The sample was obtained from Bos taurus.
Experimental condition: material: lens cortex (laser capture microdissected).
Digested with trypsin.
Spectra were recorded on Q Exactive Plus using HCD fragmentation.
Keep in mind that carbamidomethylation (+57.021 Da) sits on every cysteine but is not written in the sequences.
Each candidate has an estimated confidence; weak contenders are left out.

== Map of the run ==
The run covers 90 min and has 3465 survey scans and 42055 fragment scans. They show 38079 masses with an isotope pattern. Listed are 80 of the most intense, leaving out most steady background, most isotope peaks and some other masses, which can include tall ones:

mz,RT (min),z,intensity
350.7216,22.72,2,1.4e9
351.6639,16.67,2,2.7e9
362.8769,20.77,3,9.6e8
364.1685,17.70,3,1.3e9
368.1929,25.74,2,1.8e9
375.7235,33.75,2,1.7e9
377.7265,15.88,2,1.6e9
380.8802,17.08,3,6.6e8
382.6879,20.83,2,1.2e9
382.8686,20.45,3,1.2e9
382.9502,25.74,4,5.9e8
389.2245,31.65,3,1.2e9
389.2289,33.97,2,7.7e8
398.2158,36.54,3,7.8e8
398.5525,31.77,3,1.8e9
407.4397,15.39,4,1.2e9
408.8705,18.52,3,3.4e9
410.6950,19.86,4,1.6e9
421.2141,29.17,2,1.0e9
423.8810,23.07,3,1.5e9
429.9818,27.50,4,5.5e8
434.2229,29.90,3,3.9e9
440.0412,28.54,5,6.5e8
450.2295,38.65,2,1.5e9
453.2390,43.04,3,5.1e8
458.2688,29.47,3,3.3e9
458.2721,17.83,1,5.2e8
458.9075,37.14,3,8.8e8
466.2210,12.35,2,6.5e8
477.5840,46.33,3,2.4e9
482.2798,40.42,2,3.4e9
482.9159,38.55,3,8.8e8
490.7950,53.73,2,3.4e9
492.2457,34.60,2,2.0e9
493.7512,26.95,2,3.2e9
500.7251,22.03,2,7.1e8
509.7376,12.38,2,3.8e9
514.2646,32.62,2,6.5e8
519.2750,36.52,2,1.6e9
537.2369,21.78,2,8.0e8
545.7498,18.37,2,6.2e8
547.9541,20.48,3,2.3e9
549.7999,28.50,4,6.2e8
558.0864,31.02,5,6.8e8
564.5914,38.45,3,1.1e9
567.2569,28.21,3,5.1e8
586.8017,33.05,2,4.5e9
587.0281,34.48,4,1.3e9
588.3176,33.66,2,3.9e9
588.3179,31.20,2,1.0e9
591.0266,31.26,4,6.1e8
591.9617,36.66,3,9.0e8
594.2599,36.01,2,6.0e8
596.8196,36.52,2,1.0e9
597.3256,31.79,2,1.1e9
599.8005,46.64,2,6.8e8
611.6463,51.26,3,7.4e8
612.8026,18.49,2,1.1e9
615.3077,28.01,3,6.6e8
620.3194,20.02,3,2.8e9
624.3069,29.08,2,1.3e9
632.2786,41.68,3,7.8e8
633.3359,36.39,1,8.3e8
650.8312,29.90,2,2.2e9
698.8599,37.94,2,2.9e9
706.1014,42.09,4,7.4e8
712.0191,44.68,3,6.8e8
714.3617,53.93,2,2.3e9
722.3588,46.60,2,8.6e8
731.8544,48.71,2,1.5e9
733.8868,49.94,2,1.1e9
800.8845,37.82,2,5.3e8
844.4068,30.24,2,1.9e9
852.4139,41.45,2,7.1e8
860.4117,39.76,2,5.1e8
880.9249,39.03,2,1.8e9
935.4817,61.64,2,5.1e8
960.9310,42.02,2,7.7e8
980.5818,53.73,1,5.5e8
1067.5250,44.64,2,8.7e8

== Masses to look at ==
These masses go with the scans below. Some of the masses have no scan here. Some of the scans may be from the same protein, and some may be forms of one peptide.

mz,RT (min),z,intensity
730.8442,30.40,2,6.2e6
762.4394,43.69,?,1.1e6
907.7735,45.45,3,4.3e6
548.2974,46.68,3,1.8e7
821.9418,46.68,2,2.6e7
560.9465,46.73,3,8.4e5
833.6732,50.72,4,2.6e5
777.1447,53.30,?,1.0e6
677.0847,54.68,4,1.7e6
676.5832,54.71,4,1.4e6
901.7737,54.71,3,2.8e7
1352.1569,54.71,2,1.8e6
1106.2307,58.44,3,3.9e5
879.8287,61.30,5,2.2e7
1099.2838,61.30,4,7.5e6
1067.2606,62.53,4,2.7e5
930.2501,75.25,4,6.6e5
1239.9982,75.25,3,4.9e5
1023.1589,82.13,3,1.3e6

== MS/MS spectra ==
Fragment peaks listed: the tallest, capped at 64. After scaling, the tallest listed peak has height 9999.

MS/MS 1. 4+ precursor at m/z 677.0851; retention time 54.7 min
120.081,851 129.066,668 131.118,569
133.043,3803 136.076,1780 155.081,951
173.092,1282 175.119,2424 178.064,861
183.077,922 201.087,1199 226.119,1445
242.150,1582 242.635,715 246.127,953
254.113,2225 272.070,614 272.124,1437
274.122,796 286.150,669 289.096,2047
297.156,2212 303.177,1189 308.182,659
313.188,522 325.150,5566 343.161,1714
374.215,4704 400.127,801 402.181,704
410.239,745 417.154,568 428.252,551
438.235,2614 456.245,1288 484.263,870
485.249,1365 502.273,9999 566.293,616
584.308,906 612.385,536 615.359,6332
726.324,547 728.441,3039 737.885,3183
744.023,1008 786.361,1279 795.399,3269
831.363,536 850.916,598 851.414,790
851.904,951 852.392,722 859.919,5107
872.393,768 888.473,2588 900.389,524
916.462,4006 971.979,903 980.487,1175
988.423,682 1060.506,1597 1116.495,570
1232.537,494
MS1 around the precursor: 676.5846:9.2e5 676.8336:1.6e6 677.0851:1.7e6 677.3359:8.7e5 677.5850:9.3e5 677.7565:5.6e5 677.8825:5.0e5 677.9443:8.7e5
Labelled peaks: 133.043 = Imm-C(cam) | 173.092 = a(2) | 175.119 = y(1) | 183.077 = b(2)-H2O | 201.087 = b(2) | 242.150 = LQ internal | 246.127 = IC-CO internal | 254.113 = b(3)-H2O | 272.124 = b(3) | 274.122 = IC internal | 286.150 = y(2)-NH3 | 289.096 = QC internal | 303.177 = y(2) | 308.182 = y(5)(2+) | 313.188 = ALQ internal | 325.150 = b(4)-H2O | 343.161 = b(4) | 374.215 = y(3) | 402.181 = LQC internal | 417.154 = QCQ internal | 428.252 = a(5) | 438.235 = b(5)-H2O | 456.245 = b(5) | 484.263 = y(4)-H2O | 485.249 = y(4)-NH3 | 502.273 = y(4) | 566.293 = b(6)-H2O | 584.308 = b(6) | 615.359 = y(5) | 726.324 = b(7)-H2O | 728.441 = y(6) | 737.885 = y(12)(2+) | 786.361 = b(14)(2+) | 795.399 = y(13)(2+) | 850.916 = y(14)-H2O(2+) | 851.414 = y(14)-NH3(2+) | 859.919 = y(14)(2+) | 872.393 = b(8) | 888.473 = y(7) | 916.462 = y(15)(2+) | 971.979 = y(16)-NH3(2+) | 980.487 = y(16)(2+) | 1060.506 = y(17)(2+)
Candidate: EAAALQCQLEDGREMICLLQAQR isolated at M+2
Assignment confidence: almost certain, 99%
Protein: Filensin (BFSP1, Q06002)

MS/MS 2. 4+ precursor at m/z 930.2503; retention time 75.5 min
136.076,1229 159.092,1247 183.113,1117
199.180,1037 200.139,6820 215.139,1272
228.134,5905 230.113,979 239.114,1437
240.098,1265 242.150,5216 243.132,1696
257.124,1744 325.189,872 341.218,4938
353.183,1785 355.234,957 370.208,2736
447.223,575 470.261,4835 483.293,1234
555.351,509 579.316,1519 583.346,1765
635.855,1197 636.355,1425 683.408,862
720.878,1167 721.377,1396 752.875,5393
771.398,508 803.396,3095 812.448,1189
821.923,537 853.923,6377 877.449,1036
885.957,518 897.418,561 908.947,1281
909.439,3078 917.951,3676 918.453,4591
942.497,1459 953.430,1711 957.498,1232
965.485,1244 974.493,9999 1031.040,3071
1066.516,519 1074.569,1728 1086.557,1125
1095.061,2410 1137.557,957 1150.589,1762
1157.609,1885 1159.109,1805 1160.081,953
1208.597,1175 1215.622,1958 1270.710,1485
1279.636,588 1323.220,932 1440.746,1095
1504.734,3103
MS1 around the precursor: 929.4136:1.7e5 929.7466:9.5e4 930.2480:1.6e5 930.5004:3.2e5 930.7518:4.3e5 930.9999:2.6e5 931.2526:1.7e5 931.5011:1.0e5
Labelled peaks: 136.076 = Imm-Y | 200.139 = a(2) | 215.139 = TI internal | 228.134 = b(2) | 230.113 = QT internal | 242.150 = IQ internal | 243.132 = LE internal | 257.124 = QQ internal | 341.218 = b(3) | 355.234 = ILQ internal | 370.208 = LQQ internal | 470.261 = b(4) | 483.293 = ILQQ internal | 555.351 = a(5) | 583.346 = b(5) | 720.878 = y(14)-CH4SO(2+) | 721.377 = y(14)-CH4SO(2+) isotope | 752.875 = y(14)(2+) | 771.398 = y(15)-CH4SO(2+) | 803.396 = y(15)(2+) | 812.448 = b(7) | 821.923 = y(16)-CH4SO(2+) | 853.923 = y(16)(2+) | 885.957 = y(17)-CH4SO(2+) | 908.947 = y(17)-H2O(2+) | 909.439 = y(17)-NH3(2+) | 917.951 = y(17)(2+) | 918.453 = y(17)(2+) isotope | 942.497 = y(18)-CH4SO(2+) | 953.430 = y(8) | 957.498 = b(8)-H2O | 965.485 = y(18)-H2O(2+) | 974.493 = y(18)(2+) | 1031.040 = y(19)(2+) | 1066.516 = y(9) | 1074.569 = b(9) | 1086.557 = y(20)-NH3(2+) | 1095.061 = y(20)(2+) | 1137.557 = y(10) | 1150.589 = y(21)-NH3(2+) | 1157.609 = b(10)-H2O | 1159.109 = y(21)(2+) | 1208.597 = y(11) | 1215.622 = y(22)(2+) | 1270.710 = b(11)-H2O | 1279.636 = y(12) | 1440.746 = y(14)-CH4SO | 1504.734 = y(14)
Candidate: NLLEIQTYVTILQQIIQTTPQAAAITSGM[+15.9949]REEK
Assignment confidence: almost certain, 99%
Protein: Filensin (BFSP1, Q06002)

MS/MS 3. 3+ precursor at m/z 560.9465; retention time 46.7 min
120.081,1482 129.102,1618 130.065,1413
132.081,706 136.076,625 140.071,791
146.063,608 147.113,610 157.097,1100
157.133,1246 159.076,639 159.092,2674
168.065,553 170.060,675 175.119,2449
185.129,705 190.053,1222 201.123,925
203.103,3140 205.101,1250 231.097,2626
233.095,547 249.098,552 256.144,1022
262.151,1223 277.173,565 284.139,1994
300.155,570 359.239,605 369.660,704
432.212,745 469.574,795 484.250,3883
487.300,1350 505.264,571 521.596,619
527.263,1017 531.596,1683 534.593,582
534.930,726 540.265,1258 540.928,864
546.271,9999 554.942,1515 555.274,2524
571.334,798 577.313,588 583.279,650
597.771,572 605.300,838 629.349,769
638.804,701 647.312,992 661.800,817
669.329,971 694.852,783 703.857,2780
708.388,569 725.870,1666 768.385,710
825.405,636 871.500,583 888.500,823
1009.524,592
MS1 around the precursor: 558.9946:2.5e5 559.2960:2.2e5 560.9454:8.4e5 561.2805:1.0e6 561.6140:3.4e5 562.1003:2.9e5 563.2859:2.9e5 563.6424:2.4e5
Labelled peaks: 175.119 = y(1) | 203.103 = a(2) | 231.097 = b(2) | 359.239 = y(3) | 484.250 = y(13)(3+) | 487.300 = y(4) | 527.263 = y(14)(3+) | 554.942 = precursor-H2O(3+) | 555.274 = precursor-NH3(3+) | 605.300 = y(11)(2+) | 669.329 = y(12)(2+) | 725.870 = y(13)(2+) | 825.405 = b(8)-H2O | 1009.524 = b(10)-H2O
Candidate: TELQAQTAALEQAIR + a calcium ion in place of two protons (+37.947 Da) (site open)
Assignment confidence: about even, 40%
Protein: Filensin (BFSP1, Q06002), if the peptide is right

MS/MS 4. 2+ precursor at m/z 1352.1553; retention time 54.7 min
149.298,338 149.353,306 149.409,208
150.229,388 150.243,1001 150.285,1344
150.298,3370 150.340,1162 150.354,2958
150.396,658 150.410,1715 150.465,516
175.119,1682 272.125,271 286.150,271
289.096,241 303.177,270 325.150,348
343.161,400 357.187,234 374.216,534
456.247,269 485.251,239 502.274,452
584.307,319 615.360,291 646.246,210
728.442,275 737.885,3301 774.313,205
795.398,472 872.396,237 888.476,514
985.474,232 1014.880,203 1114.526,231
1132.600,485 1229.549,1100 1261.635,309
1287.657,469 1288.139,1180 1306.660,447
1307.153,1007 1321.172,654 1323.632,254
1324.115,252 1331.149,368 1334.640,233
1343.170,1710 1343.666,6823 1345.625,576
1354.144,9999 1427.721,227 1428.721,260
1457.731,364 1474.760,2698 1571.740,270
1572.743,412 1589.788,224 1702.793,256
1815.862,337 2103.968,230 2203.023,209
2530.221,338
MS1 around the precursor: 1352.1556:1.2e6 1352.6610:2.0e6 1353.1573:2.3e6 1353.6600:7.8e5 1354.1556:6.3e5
Labelled peaks: 175.119 = y(1) | 272.125 = b(3) | 286.150 = y(2)-NH3 | 289.096 = QC internal | 303.177 = y(2) | 325.150 = b(4)-H2O | 343.161 = b(4) | 357.187 = y(3)-NH3 | 374.216 = y(3) | 456.247 = b(5) | 485.251 = y(4)-NH3 | 502.274 = y(4) | 584.307 = b(6) | 615.360 = y(5) | 728.442 = y(6) | 737.885 = y(12)(2+) | 795.398 = y(13)(2+) | 872.396 = b(8) | 888.476 = y(7) | 985.474 = b(9) | 1114.526 = b(10) | 1132.600 = y(9) | 1229.549 = b(11) | 1261.635 = y(10) | 1343.170 = precursor-H2O(2+) | 1457.731 = y(12)-NH3 | 1474.760 = y(12) | 1572.743 = y(13)-NH3 | 1589.788 = y(13) | 1815.862 = b(16)
Candidate: EAAALQCQLEDGREMICLLQAQR
Assignment confidence: almost certain, 99%
Protein: Filensin (BFSP1, Q06002)

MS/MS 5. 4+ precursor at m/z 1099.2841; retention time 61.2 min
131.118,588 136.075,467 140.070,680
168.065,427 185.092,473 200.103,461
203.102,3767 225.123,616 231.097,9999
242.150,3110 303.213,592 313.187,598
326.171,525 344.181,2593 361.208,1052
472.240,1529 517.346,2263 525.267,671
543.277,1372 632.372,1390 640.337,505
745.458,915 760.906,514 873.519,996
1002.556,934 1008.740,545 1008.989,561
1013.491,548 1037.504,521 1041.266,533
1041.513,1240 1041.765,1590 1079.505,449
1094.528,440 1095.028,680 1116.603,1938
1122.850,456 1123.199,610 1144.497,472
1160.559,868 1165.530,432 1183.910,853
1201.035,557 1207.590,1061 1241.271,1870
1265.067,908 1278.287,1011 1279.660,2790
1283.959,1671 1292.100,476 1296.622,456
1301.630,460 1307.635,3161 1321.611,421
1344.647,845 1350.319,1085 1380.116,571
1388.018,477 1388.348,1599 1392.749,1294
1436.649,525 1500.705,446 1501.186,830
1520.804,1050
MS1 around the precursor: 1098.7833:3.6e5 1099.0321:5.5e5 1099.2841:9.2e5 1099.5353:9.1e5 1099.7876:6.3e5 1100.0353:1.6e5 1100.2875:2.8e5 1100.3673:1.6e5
Labelled peaks: 136.075 = Imm-Y | 200.103 = QA internal | 203.102 = a(2) | 231.097 = b(2) | 242.150 = LQ internal | 303.213 = y(2) | 313.187 = LQA internal | 326.171 = b(3)-H2O | 344.181 = b(3) | 472.240 = b(4) | 517.346 = y(4) | 525.267 = b(5)-H2O | 543.277 = b(5) | 632.372 = y(5) | 640.337 = y(10)(2+) | 745.458 = y(6) | 760.906 = y(12)(2+) | 873.519 = y(7) | 1002.556 = y(8) | 1041.266 = y(35)(4+) | 1041.513 = y(35)(4+) isotope | 1041.765 = y(35)(4+) 2nd isotope | 1079.505 = y(26)(3+) | 1094.528 = precursor-NH3(4+) | 1116.603 = y(9) | 1183.910 = y(29)(3+) | 1207.590 = y(30)(3+) | 1241.271 = y(31)(3+) | 1279.660 = y(10) | 1283.959 = y(32)(3+) | 1307.635 = y(33)(3+) | 1350.319 = y(34)(3+) | 1380.116 = b(24)(2+) | 1388.018 = y(35)(3+) | 1388.348 = y(35)(3+) isotope | 1392.749 = y(11) | 1436.649 = b(25)(2+) | 1500.705 = b(26)(2+) | 1520.804 = y(12)
Candidate: TELQAQTAALEQAIRDAHECYDDEIQLYNEQIDTLRK isolated at M+2
Assignment confidence: almost certain, 98%
Protein: Filensin (BFSP1, Q06002)

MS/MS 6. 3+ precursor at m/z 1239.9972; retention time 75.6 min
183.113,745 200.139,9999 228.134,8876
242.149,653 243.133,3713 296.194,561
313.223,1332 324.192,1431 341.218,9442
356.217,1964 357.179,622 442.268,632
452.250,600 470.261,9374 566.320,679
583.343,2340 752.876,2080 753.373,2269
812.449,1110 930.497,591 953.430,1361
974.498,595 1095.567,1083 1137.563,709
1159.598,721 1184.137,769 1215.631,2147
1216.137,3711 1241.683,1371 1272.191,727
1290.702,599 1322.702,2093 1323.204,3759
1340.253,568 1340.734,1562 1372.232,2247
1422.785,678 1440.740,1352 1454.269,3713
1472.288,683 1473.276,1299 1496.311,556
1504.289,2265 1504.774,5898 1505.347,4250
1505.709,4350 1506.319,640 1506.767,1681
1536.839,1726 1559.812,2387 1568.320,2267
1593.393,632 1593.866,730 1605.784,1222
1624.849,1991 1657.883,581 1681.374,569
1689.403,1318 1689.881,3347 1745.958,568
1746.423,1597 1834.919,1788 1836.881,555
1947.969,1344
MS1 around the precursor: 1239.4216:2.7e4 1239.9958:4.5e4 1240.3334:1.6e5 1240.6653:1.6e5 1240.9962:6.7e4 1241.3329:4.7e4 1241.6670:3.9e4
Same neutral mass as scan 2, in a different charge state and at about the same time. Shared peaks include that scan's b(4), b(5), b(7), y(8), y(10), y(14)(2+), y(18)(2+) and y(22)(2+).
Labelled peaks: 200.139 = a(2) | 228.134 = b(2) | 242.149 = IQ internal | 243.133 = LE internal | 313.223 = a(3) | 324.192 = b(3)-NH3 | 341.218 = b(3) | 356.217 = LLE internal | 442.268 = a(4) | 452.250 = b(4)-H2O | 470.261 = b(4) | 566.320 = b(5)-NH3 | 583.343 = b(5) | 752.876 = y(14)(2+) | 753.373 = y(14)(2+) isotope | 812.449 = b(7) | 953.430 = y(8) | 974.498 = y(18)(2+) | 1137.563 = y(10) | 1215.631 = y(22)(2+) | 1216.137 = y(22)(2+) isotope | 1272.191 = y(23)(2+) | 1290.702 = y(24)-CH4SO(2+) | 1322.702 = y(24)(2+) | 1323.204 = y(24)(2+) isotope | 1372.232 = y(25)(2+) | 1440.740 = y(14)-CH4SO | 1472.288 = y(27)-CH4SO(2+) | 1504.289 = y(27)(2+) | 1559.812 = y(28)-NH3(2+) | 1568.320 = y(28)(2+) | 1605.784 = y(15) | 1624.849 = y(29)(2+) | 1657.883 = b(14) | 1689.403 = y(30)(2+) | 1745.958 = y(31)(2+) | 1834.919 = y(17) | 1947.969 = y(18)
Candidate: NLLEIQTYVTILQQIIQTTPQAAAITSGM[+15.9949]REEK
Assignment confidence: almost certain, 99%
Protein: Filensin (BFSP1, Q06002)

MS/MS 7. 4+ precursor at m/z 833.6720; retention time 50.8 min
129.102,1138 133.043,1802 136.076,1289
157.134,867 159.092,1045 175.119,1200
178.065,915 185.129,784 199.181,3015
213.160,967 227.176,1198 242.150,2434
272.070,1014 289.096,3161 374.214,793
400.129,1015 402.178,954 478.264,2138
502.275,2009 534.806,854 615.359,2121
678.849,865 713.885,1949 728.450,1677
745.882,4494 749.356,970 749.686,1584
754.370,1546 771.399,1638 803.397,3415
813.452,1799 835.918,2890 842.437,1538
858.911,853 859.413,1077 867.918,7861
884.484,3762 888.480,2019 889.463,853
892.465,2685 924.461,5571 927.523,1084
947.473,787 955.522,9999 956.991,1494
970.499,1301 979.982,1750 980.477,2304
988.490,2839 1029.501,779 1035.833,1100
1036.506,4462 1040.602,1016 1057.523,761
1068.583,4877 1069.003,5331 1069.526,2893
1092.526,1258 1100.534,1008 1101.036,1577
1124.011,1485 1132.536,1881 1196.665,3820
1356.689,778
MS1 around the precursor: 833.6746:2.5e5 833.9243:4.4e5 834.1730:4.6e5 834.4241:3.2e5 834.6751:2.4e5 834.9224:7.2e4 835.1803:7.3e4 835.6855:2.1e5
Compared with scan 4, this peptide measures about 628.36 Da heavier. The peaks in common include that scan's y(1), y(3), y(4), y(5), y(6) and y(7).
Labelled peaks: 133.043 = Imm-C(cam) | 157.134 = AL-CO internal | 175.119 = y(1) | 185.129 = AL internal | 199.181 = a(2) | 227.176 = b(2) | 242.150 = LQ internal | 289.096 = QC internal | 374.214 = y(3) | 402.178 = LQC internal | 478.264 = b(9)(2+) | 502.275 = y(4) | 534.806 = b(10)(2+) | 615.359 = y(5) | 678.849 = b(12)(2+) | 713.885 = y(12)-CH4SO(2+) | 728.450 = y(6) | 745.882 = y(12)(2+) | 771.399 = y(13)-CH4SO(2+) | 803.397 = y(13)(2+) | 813.452 = b(7) | 835.918 = y(14)-CH4SO(2+) | 858.911 = y(14)-H2O(2+) | 859.413 = y(14)-NH3(2+) | 867.918 = y(14)(2+) | 884.484 = b(8) | 888.480 = y(7) | 892.465 = y(15)-CH4SO(2+) | 924.461 = y(15)(2+) | 927.523 = a(9) | 955.522 = b(9) | 979.982 = y(16)-NH3(2+) | 980.477 = y(16)-NH3(2+) isotope | 988.490 = y(16)(2+) | 1035.833 = y(26)(3+) | 1100.534 = y(18)-CH4SO(2+) | 1101.036 = y(18)-CH4SO(2+) isotope | 1124.011 = y(18)-NH3(2+) | 1132.536 = y(18)(2+) | 1196.665 = b(11) | 1356.689 = b(12)
Candidate: LLTEREAAALQCQLEDGREM[+15.9949]ICLLQAQR
Assignment confidence: almost certain, 99%
Protein: Filensin (BFSP1, Q06002)

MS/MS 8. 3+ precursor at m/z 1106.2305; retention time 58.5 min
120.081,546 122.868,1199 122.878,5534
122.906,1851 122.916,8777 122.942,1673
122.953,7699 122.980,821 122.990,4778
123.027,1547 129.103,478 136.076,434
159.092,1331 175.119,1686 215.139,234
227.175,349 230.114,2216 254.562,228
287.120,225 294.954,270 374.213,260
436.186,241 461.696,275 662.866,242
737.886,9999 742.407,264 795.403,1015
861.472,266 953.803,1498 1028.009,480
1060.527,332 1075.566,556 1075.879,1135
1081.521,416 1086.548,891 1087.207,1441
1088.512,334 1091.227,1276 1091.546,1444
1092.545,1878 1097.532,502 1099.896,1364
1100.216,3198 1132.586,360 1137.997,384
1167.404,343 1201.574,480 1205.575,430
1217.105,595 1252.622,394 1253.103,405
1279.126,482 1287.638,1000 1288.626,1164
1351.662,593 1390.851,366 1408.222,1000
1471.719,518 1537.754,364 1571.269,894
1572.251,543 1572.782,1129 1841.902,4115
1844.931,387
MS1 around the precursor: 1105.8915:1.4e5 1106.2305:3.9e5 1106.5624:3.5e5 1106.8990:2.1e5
Labelled peaks: 175.119 = y(1) | 227.175 = b(2) | 374.213 = y(3) | 737.886 = y(12)(2+) | 742.407 = b(6) | 795.403 = y(13)(2+) | 1028.009 = b(18)(2+) | 1092.545 = b(19)(2+) | 1099.896 = precursor-H2O(3+) | 1100.216 = precursor-NH3(3+) | 1132.586 = y(9) | 1205.575 = b(21)-H2O(2+) | 1279.126 = y(22)-NH3(2+) | 1287.638 = y(22)(2+) | 1471.719 = b(25)(2+) | 1571.269 = b(27)(2+) | 1572.782 = y(13)-NH3 | 1841.902 = b(16)
Candidate: LLTEREAAALQCQLEDGREMICLLQAQR isolated at M+1
Assignment confidence: highly likely, 90%
Protein: Filensin (BFSP1, Q06002)

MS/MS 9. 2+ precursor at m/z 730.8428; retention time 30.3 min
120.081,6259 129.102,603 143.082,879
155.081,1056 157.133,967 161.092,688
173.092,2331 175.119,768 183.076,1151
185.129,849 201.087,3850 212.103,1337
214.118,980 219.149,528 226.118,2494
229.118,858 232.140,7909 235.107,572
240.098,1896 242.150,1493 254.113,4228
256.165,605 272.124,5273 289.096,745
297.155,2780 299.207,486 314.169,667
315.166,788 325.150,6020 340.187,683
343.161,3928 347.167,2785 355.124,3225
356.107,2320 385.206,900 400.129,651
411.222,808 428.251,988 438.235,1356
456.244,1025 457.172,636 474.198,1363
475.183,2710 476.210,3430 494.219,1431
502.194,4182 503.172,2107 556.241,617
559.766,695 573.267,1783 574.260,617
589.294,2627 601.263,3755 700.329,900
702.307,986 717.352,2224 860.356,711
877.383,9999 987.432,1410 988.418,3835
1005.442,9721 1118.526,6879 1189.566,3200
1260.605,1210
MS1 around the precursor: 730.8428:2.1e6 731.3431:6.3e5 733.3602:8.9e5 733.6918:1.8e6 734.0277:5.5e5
Against scan 4, this peptide measures about 1242.62 Da lighter. The peaks in common include scan 4's b(3), b(4), b(5) and y(1). Shifted by that mass: that scan's y(12) to 232.140 (y(2) here), y(13) to 347.167 (y(3) here).
Labelled peaks: 143.082 = AA internal | 157.133 = AL-CO internal | 173.092 = a(2) | 175.119 = y(1) | 183.076 = b(2)-H2O | 185.129 = AL internal | 201.087 = b(2) | 214.118 = AAA internal | 232.140 = y(2) | 242.150 = LQ internal | 254.113 = b(3)-H2O | 256.165 = AAL internal | 272.124 = b(3) | 289.096 = QC internal | 315.166 = a(4) | 325.150 = b(4)-H2O | 343.161 = b(4) | 347.167 = y(3) | 428.251 = a(5) | 438.235 = b(5)-H2O | 456.244 = b(5) | 476.210 = y(4) | 494.219 = y(8)-H2O(2+) | 559.766 = y(9)(2+) | 589.294 = y(5) | 700.329 = y(6)-NH3 | 717.352 = y(6) | 860.356 = y(7)-NH3 | 877.383 = y(7) | 987.432 = y(8)-H2O | 988.418 = y(8)-NH3 | 1005.442 = y(8) | 1118.526 = y(9) | 1189.566 = y(10) | 1260.605 = y(11)
Candidate: EAAALQCQLEDGR
Assignment confidence: almost certain, 99%
Protein: Filensin (BFSP1, Q06002)

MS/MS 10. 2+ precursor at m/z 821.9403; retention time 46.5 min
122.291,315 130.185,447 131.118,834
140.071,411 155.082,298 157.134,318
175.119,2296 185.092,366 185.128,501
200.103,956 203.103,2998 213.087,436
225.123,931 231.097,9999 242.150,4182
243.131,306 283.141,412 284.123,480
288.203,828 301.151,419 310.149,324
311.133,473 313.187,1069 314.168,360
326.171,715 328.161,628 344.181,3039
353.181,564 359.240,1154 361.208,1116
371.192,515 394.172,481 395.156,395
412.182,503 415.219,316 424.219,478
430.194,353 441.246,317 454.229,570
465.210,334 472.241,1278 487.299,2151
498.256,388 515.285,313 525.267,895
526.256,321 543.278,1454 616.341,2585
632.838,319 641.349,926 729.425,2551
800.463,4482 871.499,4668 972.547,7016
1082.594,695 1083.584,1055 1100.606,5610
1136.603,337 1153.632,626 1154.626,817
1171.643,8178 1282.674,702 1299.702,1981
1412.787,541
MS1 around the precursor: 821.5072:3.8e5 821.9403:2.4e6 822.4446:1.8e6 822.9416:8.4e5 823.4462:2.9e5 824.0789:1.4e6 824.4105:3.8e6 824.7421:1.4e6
Labelled peaks: 157.134 = AL-CO internal | 175.119 = y(1) | 185.128 = AL internal | 200.103 = QA internal | 203.103 = a(2) | 213.087 = b(2)-H2O | 231.097 = b(2) | 242.150 = LQ internal | 283.141 = AQT-H2O internal | 288.203 = y(2) | 301.151 = AQT internal | 313.187 = LQA internal | 326.171 = b(3)-H2O | 328.161 = QAQ internal | 344.181 = b(3) | 353.181 = ELQ-H2O internal | 359.240 = y(3) | 371.192 = ELQ internal | 441.246 = LQAQ internal | 454.229 = b(4)-H2O | 472.241 = b(4) | 487.299 = y(4) | 515.285 = a(5) | 525.267 = b(5)-H2O | 526.256 = b(5)-NH3 | 543.278 = b(5) | 616.341 = y(5) | 641.349 = y(12)-H2O(2+) | 729.425 = y(6) | 800.463 = y(7) | 871.499 = y(8) | 972.547 = y(9) | 1082.594 = y(10)-H2O | 1083.584 = y(10)-NH3 | 1100.606 = y(10) | 1153.632 = y(11)-H2O | 1154.626 = y(11)-NH3 | 1171.643 = y(11) | 1282.674 = y(12)-NH3 | 1299.702 = y(12) | 1412.787 = y(13)
Candidate: TELQAQTAALEQAIR
Assignment confidence: almost certain, 99%
Protein: Filensin (BFSP1, Q06002)

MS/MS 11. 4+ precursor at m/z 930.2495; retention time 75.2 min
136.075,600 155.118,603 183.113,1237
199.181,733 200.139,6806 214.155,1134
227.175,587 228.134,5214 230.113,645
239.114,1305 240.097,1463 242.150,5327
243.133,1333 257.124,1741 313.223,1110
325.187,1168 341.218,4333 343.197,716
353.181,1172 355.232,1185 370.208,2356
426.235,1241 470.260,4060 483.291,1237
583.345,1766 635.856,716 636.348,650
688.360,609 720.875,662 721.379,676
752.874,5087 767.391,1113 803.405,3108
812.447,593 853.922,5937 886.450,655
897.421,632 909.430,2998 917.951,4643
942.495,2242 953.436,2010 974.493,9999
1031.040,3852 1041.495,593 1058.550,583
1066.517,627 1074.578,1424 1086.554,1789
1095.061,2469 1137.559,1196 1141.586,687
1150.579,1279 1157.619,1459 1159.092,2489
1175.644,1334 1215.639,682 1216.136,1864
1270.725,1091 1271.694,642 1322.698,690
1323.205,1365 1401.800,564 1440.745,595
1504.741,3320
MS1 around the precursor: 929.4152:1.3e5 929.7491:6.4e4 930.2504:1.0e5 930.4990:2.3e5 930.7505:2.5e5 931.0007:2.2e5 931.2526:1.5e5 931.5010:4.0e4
The same neutral mass as scan 6, at another charge and at about the same time. The peaks in common include scan 6's b(5), b(7), y(8), y(10), y(14)(2+), y(18)(2+), y(22)(2+) and y(24)(2+).
Labelled peaks: 136.075 = Imm-Y | 199.181 = LL-CO internal | 200.139 = a(2) | 214.155 = IQ-CO internal | 227.175 = LL internal | 228.134 = b(2) | 230.113 = QT internal | 242.150 = IQ internal | 243.133 = LE internal | 257.124 = QQ internal | 313.223 = a(3) | 325.187 = IQT-H2O internal | 341.218 = b(3) | 343.197 = IQT internal | 355.232 = ILQ internal | 370.208 = LQQ internal | 470.260 = b(4) | 483.291 = ILQQ internal | 583.345 = b(5) | 720.875 = y(14)-CH4SO(2+) | 721.379 = y(14)-CH4SO(2+) isotope | 752.874 = y(14)(2+) | 803.405 = y(15)(2+) | 812.447 = b(7) | 853.922 = y(16)(2+) | 909.430 = y(17)-NH3(2+) | 917.951 = y(17)(2+) | 942.495 = y(18)-CH4SO(2+) | 953.436 = y(8) | 974.493 = y(18)(2+) | 1031.040 = y(19)(2+) | 1066.517 = y(9) | 1074.578 = b(9) | 1086.554 = y(20)-NH3(2+) | 1095.061 = y(20)(2+) | 1137.559 = y(10) | 1150.579 = y(21)-NH3(2+) | 1157.619 = b(10)-H2O | 1159.092 = y(21)(2+) | 1215.639 = y(22)(2+) | 1216.136 = y(22)(2+) isotope | 1271.694 = b(11)-NH3 | 1322.698 = y(24)(2+) | 1323.205 = y(24)(2+) isotope | 1401.800 = b(12) | 1440.745 = y(14)-CH4SO | 1504.741 = y(14)
Candidate: NLLEIQTYVTILQQIIQTTPQAAAITSGM[+15.9949]REEK
Assignment confidence: almost certain, 99%
Protein: Filensin (BFSP1, Q06002)

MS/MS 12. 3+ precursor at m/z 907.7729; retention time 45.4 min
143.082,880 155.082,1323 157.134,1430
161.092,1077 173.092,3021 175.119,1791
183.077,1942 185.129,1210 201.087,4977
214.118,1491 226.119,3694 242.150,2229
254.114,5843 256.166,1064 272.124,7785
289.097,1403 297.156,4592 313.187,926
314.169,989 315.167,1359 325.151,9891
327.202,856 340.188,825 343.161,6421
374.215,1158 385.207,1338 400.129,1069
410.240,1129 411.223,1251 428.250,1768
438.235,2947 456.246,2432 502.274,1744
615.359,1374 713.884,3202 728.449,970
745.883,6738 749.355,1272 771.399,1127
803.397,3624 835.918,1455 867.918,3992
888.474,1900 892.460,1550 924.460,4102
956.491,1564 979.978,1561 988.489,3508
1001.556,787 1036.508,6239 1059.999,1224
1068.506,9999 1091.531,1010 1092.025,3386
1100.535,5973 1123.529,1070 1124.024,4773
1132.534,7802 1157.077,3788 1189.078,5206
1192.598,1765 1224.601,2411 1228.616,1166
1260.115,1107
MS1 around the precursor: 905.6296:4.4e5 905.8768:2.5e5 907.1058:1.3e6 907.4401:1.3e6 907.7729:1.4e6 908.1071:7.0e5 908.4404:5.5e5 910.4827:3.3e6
Labelled peaks: 143.082 = AA internal | 157.134 = AL-CO internal | 173.092 = a(2) | 175.119 = y(1) | 183.077 = b(2)-H2O | 185.129 = AL internal | 201.087 = b(2) | 214.118 = AAA internal | 242.150 = LQ internal | 254.114 = b(3)-H2O | 256.166 = AAL internal | 272.124 = b(3) | 289.097 = QC internal | 313.187 = ALQ internal | 315.167 = a(4) | 325.151 = b(4)-H2O | 327.202 = AAAL internal | 343.161 = b(4) | 374.215 = y(3) | 428.250 = a(5) | 438.235 = b(5)-H2O | 456.246 = b(5) | 502.274 = y(4) | 615.359 = y(5) | 713.884 = y(12)-CH4SO(2+) | 728.449 = y(6) | 745.883 = y(12)(2+) | 771.399 = y(13)-CH4SO(2+) | 803.397 = y(13)(2+) | 835.918 = y(14)-CH4SO(2+) | 867.918 = y(14)(2+) | 888.474 = y(7) | 892.460 = y(15)-CH4SO(2+) | 924.460 = y(15)(2+) | 956.491 = y(16)-CH4SO(2+) | 979.978 = y(16)-NH3(2+) | 988.489 = y(16)(2+) | 1001.556 = y(8) | 1036.508 = y(17)-CH4SO(2+) | 1059.999 = y(17)-NH3(2+) | 1068.506 = y(17)(2+) | 1100.535 = y(18)-CH4SO(2+) | 1123.529 = y(18)-H2O(2+) | 1124.024 = y(18)-NH3(2+) | 1132.534 = y(18)(2+) | 1157.077 = y(19)-CH4SO(2+) | 1189.078 = y(19)(2+) | 1192.598 = y(20)-CH4SO(2+) | 1224.601 = y(20)(2+) | 1260.115 = y(21)(2+)
Candidate: EAAALQCQLEDGREM[+15.9949]ICLLQAQR isolated at M+2
Assignment confidence: almost certain, 99%
Protein: Filensin (BFSP1, Q06002)

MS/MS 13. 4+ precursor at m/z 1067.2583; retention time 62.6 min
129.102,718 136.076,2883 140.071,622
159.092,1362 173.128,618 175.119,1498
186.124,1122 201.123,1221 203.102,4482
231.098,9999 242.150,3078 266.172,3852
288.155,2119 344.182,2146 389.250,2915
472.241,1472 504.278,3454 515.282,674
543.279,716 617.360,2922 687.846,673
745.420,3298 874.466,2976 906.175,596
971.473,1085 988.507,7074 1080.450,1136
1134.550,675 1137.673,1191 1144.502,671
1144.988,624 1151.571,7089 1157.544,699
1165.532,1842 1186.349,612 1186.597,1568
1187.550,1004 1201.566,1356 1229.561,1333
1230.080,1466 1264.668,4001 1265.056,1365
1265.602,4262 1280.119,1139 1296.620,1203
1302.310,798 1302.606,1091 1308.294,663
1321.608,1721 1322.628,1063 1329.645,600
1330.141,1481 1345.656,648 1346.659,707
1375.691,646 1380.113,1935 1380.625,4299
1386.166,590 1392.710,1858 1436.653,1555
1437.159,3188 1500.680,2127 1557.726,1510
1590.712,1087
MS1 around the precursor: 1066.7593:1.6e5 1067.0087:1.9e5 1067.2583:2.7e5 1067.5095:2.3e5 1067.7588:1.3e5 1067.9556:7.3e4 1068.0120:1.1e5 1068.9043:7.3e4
Labelled peaks: 136.076 = Imm-Y | 175.119 = y(1) | 186.124 = y(3)-H2O(2+) | 203.102 = a(2) | 231.098 = b(2) | 242.150 = LQ internal | 344.182 = b(3) | 389.250 = y(3) | 472.241 = b(4) | 504.278 = y(4) | 515.282 = a(5) | 543.279 = b(5) | 617.360 = y(5) | 745.420 = y(6) | 874.466 = y(7) | 971.473 = y(8)-NH3 | 988.507 = y(8) | 1134.550 = y(9)-NH3 | 1151.571 = y(9) | 1375.691 = y(11)-NH3 | 1380.113 = b(24)(2+) | 1380.625 = b(24)(2+) isotope | 1392.710 = y(11) | 1436.653 = b(25)(2+) | 1437.159 = b(25)(2+) isotope | 1500.680 = b(26)(2+)
Candidate: TELQAQTAALEQAIRDAHECYDDEIQLYNEQIDTLR isolated at M+2
Assignment confidence: highly likely, 85%
Protein: Filensin (BFSP1, Q06002)

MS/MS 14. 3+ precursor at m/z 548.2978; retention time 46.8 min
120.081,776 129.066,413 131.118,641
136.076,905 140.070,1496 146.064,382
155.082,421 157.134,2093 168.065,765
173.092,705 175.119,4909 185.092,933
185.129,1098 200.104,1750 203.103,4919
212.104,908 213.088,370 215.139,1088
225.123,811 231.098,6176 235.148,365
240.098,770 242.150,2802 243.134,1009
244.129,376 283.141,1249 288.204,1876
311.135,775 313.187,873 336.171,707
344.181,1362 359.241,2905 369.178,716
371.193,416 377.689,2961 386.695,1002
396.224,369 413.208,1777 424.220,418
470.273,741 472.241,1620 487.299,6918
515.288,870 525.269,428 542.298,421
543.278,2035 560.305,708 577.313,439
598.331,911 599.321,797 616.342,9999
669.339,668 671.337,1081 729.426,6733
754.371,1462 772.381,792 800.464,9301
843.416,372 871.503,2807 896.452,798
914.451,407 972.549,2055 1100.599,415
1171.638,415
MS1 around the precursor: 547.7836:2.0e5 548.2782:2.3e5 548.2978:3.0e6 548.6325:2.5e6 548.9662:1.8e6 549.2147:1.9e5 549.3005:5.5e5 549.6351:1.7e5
The same neutral mass as scan 10, at another charge and at about the same time. The peaks in common include that scan's y(4), y(5), y(6), y(7), y(8), y(9), y(10) and y(11).
Labelled peaks: 155.082 = TA-H2O internal | 157.134 = AL-CO internal | 173.092 = TA internal | 175.119 = y(1) | 185.129 = AL internal | 200.104 = QA internal | 203.103 = a(2) | 213.088 = b(2)-H2O | 215.139 = EL-CO internal | 225.123 = EL-H2O internal | 231.098 = b(2) | 242.150 = LQ internal | 243.134 = EL internal | 244.129 = TAA internal | 288.204 = y(2) | 313.187 = LQA internal | 344.181 = b(3) | 359.241 = y(3) | 371.193 = ELQ internal | 470.273 = y(4)-NH3 | 472.241 = b(4) | 487.299 = y(4) | 525.269 = b(5)-H2O | 542.298 = precursor-H2O(3+) | 543.278 = b(5) | 598.331 = y(5)-H2O | 599.321 = y(5)-NH3 | 616.342 = y(5) | 671.337 = b(6) | 729.426 = y(6) | 754.371 = b(7)-H2O | 772.381 = b(7) | 800.464 = y(7) | 843.416 = b(8) | 871.503 = y(8) | 896.452 = b(9)-H2O | 914.451 = b(9) | 972.549 = y(9) | 1100.599 = y(10) | 1171.638 = y(11)
Candidate: TELQAQTAALEQAIR
Assignment confidence: almost certain, 99%
Protein: Filensin (BFSP1, Q06002)

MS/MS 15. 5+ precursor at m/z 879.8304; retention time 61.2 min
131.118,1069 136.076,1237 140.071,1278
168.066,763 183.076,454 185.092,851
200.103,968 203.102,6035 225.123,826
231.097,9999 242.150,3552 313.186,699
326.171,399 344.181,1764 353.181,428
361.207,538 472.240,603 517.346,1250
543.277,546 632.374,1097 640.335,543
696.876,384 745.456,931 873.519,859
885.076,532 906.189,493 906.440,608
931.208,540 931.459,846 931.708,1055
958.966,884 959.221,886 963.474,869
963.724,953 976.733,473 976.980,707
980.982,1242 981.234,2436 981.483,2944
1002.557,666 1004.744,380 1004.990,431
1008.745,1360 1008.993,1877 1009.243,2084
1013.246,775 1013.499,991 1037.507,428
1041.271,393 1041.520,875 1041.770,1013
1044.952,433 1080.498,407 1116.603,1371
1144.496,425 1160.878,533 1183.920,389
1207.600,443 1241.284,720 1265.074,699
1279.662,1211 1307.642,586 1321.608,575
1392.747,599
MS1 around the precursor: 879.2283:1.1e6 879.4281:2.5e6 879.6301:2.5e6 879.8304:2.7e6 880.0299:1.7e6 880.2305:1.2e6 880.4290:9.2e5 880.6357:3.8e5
Labelled peaks: 136.076 = Imm-Y | 200.103 = QA internal | 203.102 = a(2) | 231.097 = b(2) | 242.150 = LQ internal | 313.186 = LQA internal | 326.171 = b(3)-H2O | 344.181 = b(3) | 472.240 = b(4) | 517.346 = y(4) | 543.277 = b(5) | 632.374 = y(5) | 640.335 = y(10)(2+) | 696.876 = y(11)(2+) | 745.456 = y(6) | 873.519 = y(7) | 885.076 = y(21)(3+) | 1002.557 = y(8) | 1116.603 = y(9) | 1279.662 = y(10) | 1392.747 = y(11)
Candidate: TELQAQTAALEQAIRDAHECYDDEIQLYNEQIDTLRK isolated at M+3
Assignment confidence: highly likely, 85%
Protein: Filensin (BFSP1, Q06002)

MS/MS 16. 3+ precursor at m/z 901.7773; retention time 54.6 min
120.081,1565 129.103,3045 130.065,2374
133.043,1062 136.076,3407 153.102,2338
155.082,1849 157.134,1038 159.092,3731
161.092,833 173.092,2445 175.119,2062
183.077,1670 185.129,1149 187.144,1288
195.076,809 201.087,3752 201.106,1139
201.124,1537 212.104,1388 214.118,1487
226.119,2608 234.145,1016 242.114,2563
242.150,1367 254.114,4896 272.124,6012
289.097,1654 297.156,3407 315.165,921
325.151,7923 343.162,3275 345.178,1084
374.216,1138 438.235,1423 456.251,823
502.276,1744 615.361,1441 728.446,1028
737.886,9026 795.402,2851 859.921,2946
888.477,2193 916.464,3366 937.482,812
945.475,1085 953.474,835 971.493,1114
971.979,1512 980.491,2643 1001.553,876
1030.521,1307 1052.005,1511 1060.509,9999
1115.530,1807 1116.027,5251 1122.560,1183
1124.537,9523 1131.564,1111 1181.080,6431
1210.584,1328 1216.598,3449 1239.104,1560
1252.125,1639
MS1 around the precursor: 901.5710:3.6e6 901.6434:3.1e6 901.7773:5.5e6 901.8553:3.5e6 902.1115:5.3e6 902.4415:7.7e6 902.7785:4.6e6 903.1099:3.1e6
Same neutral mass as scan 4, at another charge and at about the same time. Shared peaks include scan 4's y(1), y(3), y(4), y(5), y(6), y(7), y(12)(2+) and y(13)(2+).
Labelled peaks: 133.043 = Imm-C(cam) | 157.134 = AL-CO internal | 173.092 = a(2) | 175.119 = y(1) | 183.077 = b(2)-H2O | 185.129 = AL internal | 201.087 = b(2) | 214.118 = AAA internal | 242.150 = LQ internal | 254.114 = b(3)-H2O | 272.124 = b(3) | 289.097 = QC internal | 315.165 = a(4) | 325.151 = b(4)-H2O | 343.162 = b(4) | 374.216 = y(3) | 438.235 = b(5)-H2O | 456.251 = b(5) | 502.276 = y(4) | 615.361 = y(5) | 728.446 = y(6) | 737.886 = y(12)(2+) | 795.402 = y(13)(2+) | 859.921 = y(14)(2+) | 888.477 = y(7) | 916.464 = y(15)(2+) | 971.493 = y(16)-H2O(2+) | 971.979 = y(16)-NH3(2+) | 980.491 = y(16)(2+) | 1001.553 = y(8) | 1052.005 = y(17)-NH3(2+) | 1060.509 = y(17)(2+) | 1115.530 = y(18)-H2O(2+) | 1116.027 = y(18)-NH3(2+) | 1124.537 = y(18)(2+) | 1181.080 = y(19)(2+) | 1216.598 = y(20)(2+) | 1252.125 = y(21)(2+)
Candidate: EAAALQCQLEDGREMICLLQAQR
Assignment confidence: almost certain, 99%
Protein: Filensin (BFSP1, Q06002)

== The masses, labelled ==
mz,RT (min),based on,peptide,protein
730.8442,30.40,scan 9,EAAALQCQLEDGR,BFSP1
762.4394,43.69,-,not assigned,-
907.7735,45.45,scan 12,EAAALQCQLEDGREM[+15.9949]ICLLQAQR isolated at M+2,BFSP1
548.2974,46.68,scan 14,TELQAQTAALEQAIR,BFSP1
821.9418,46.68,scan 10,TELQAQTAALEQAIR,BFSP1
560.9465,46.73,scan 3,TELQAQTAALEQAIR + a calcium ion in place of two protons (+37.947 Da) (site open) (only a guess),"BFSP1, if the peptide is right"
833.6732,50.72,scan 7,LLTEREAAALQCQLEDGREM[+15.9949]ICLLQAQR,BFSP1
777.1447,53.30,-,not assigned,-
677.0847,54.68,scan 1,EAAALQCQLEDGREMICLLQAQR isolated at M+2,BFSP1
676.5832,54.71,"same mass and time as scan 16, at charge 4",EAAALQCQLEDGREMICLLQAQR,BFSP1
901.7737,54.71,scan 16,EAAALQCQLEDGREMICLLQAQR,BFSP1
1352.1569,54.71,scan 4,EAAALQCQLEDGREMICLLQAQR,BFSP1
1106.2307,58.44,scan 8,LLTEREAAALQCQLEDGREMICLLQAQR isolated at M+1,BFSP1
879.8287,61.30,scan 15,TELQAQTAALEQAIRDAHECYDDEIQLYNEQIDTLRK isolated at M+3,BFSP1
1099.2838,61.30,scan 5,TELQAQTAALEQAIRDAHECYDDEIQLYNEQIDTLRK isolated at M+2,BFSP1
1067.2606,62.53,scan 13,TELQAQTAALEQAIRDAHECYDDEIQLYNEQIDTLR isolated at M+2,BFSP1
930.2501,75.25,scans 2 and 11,NLLEIQTYVTILQQIIQTTPQAAAITSGM[+15.9949]REEK,BFSP1
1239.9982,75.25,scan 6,NLLEIQTYVTILQQIIQTTPQAAAITSGM[+15.9949]REEK,BFSP1
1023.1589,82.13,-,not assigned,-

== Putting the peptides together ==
- Scans 1, 2, 4, 5, 6, 7, 8, 9, 10, 11, 12, 13, 14, 15 and 16: 7 peptides of Filensin (BFSP1, Q06002). These scans cover residues 178-275 of its 757 residues. Scan 3 may belong here too.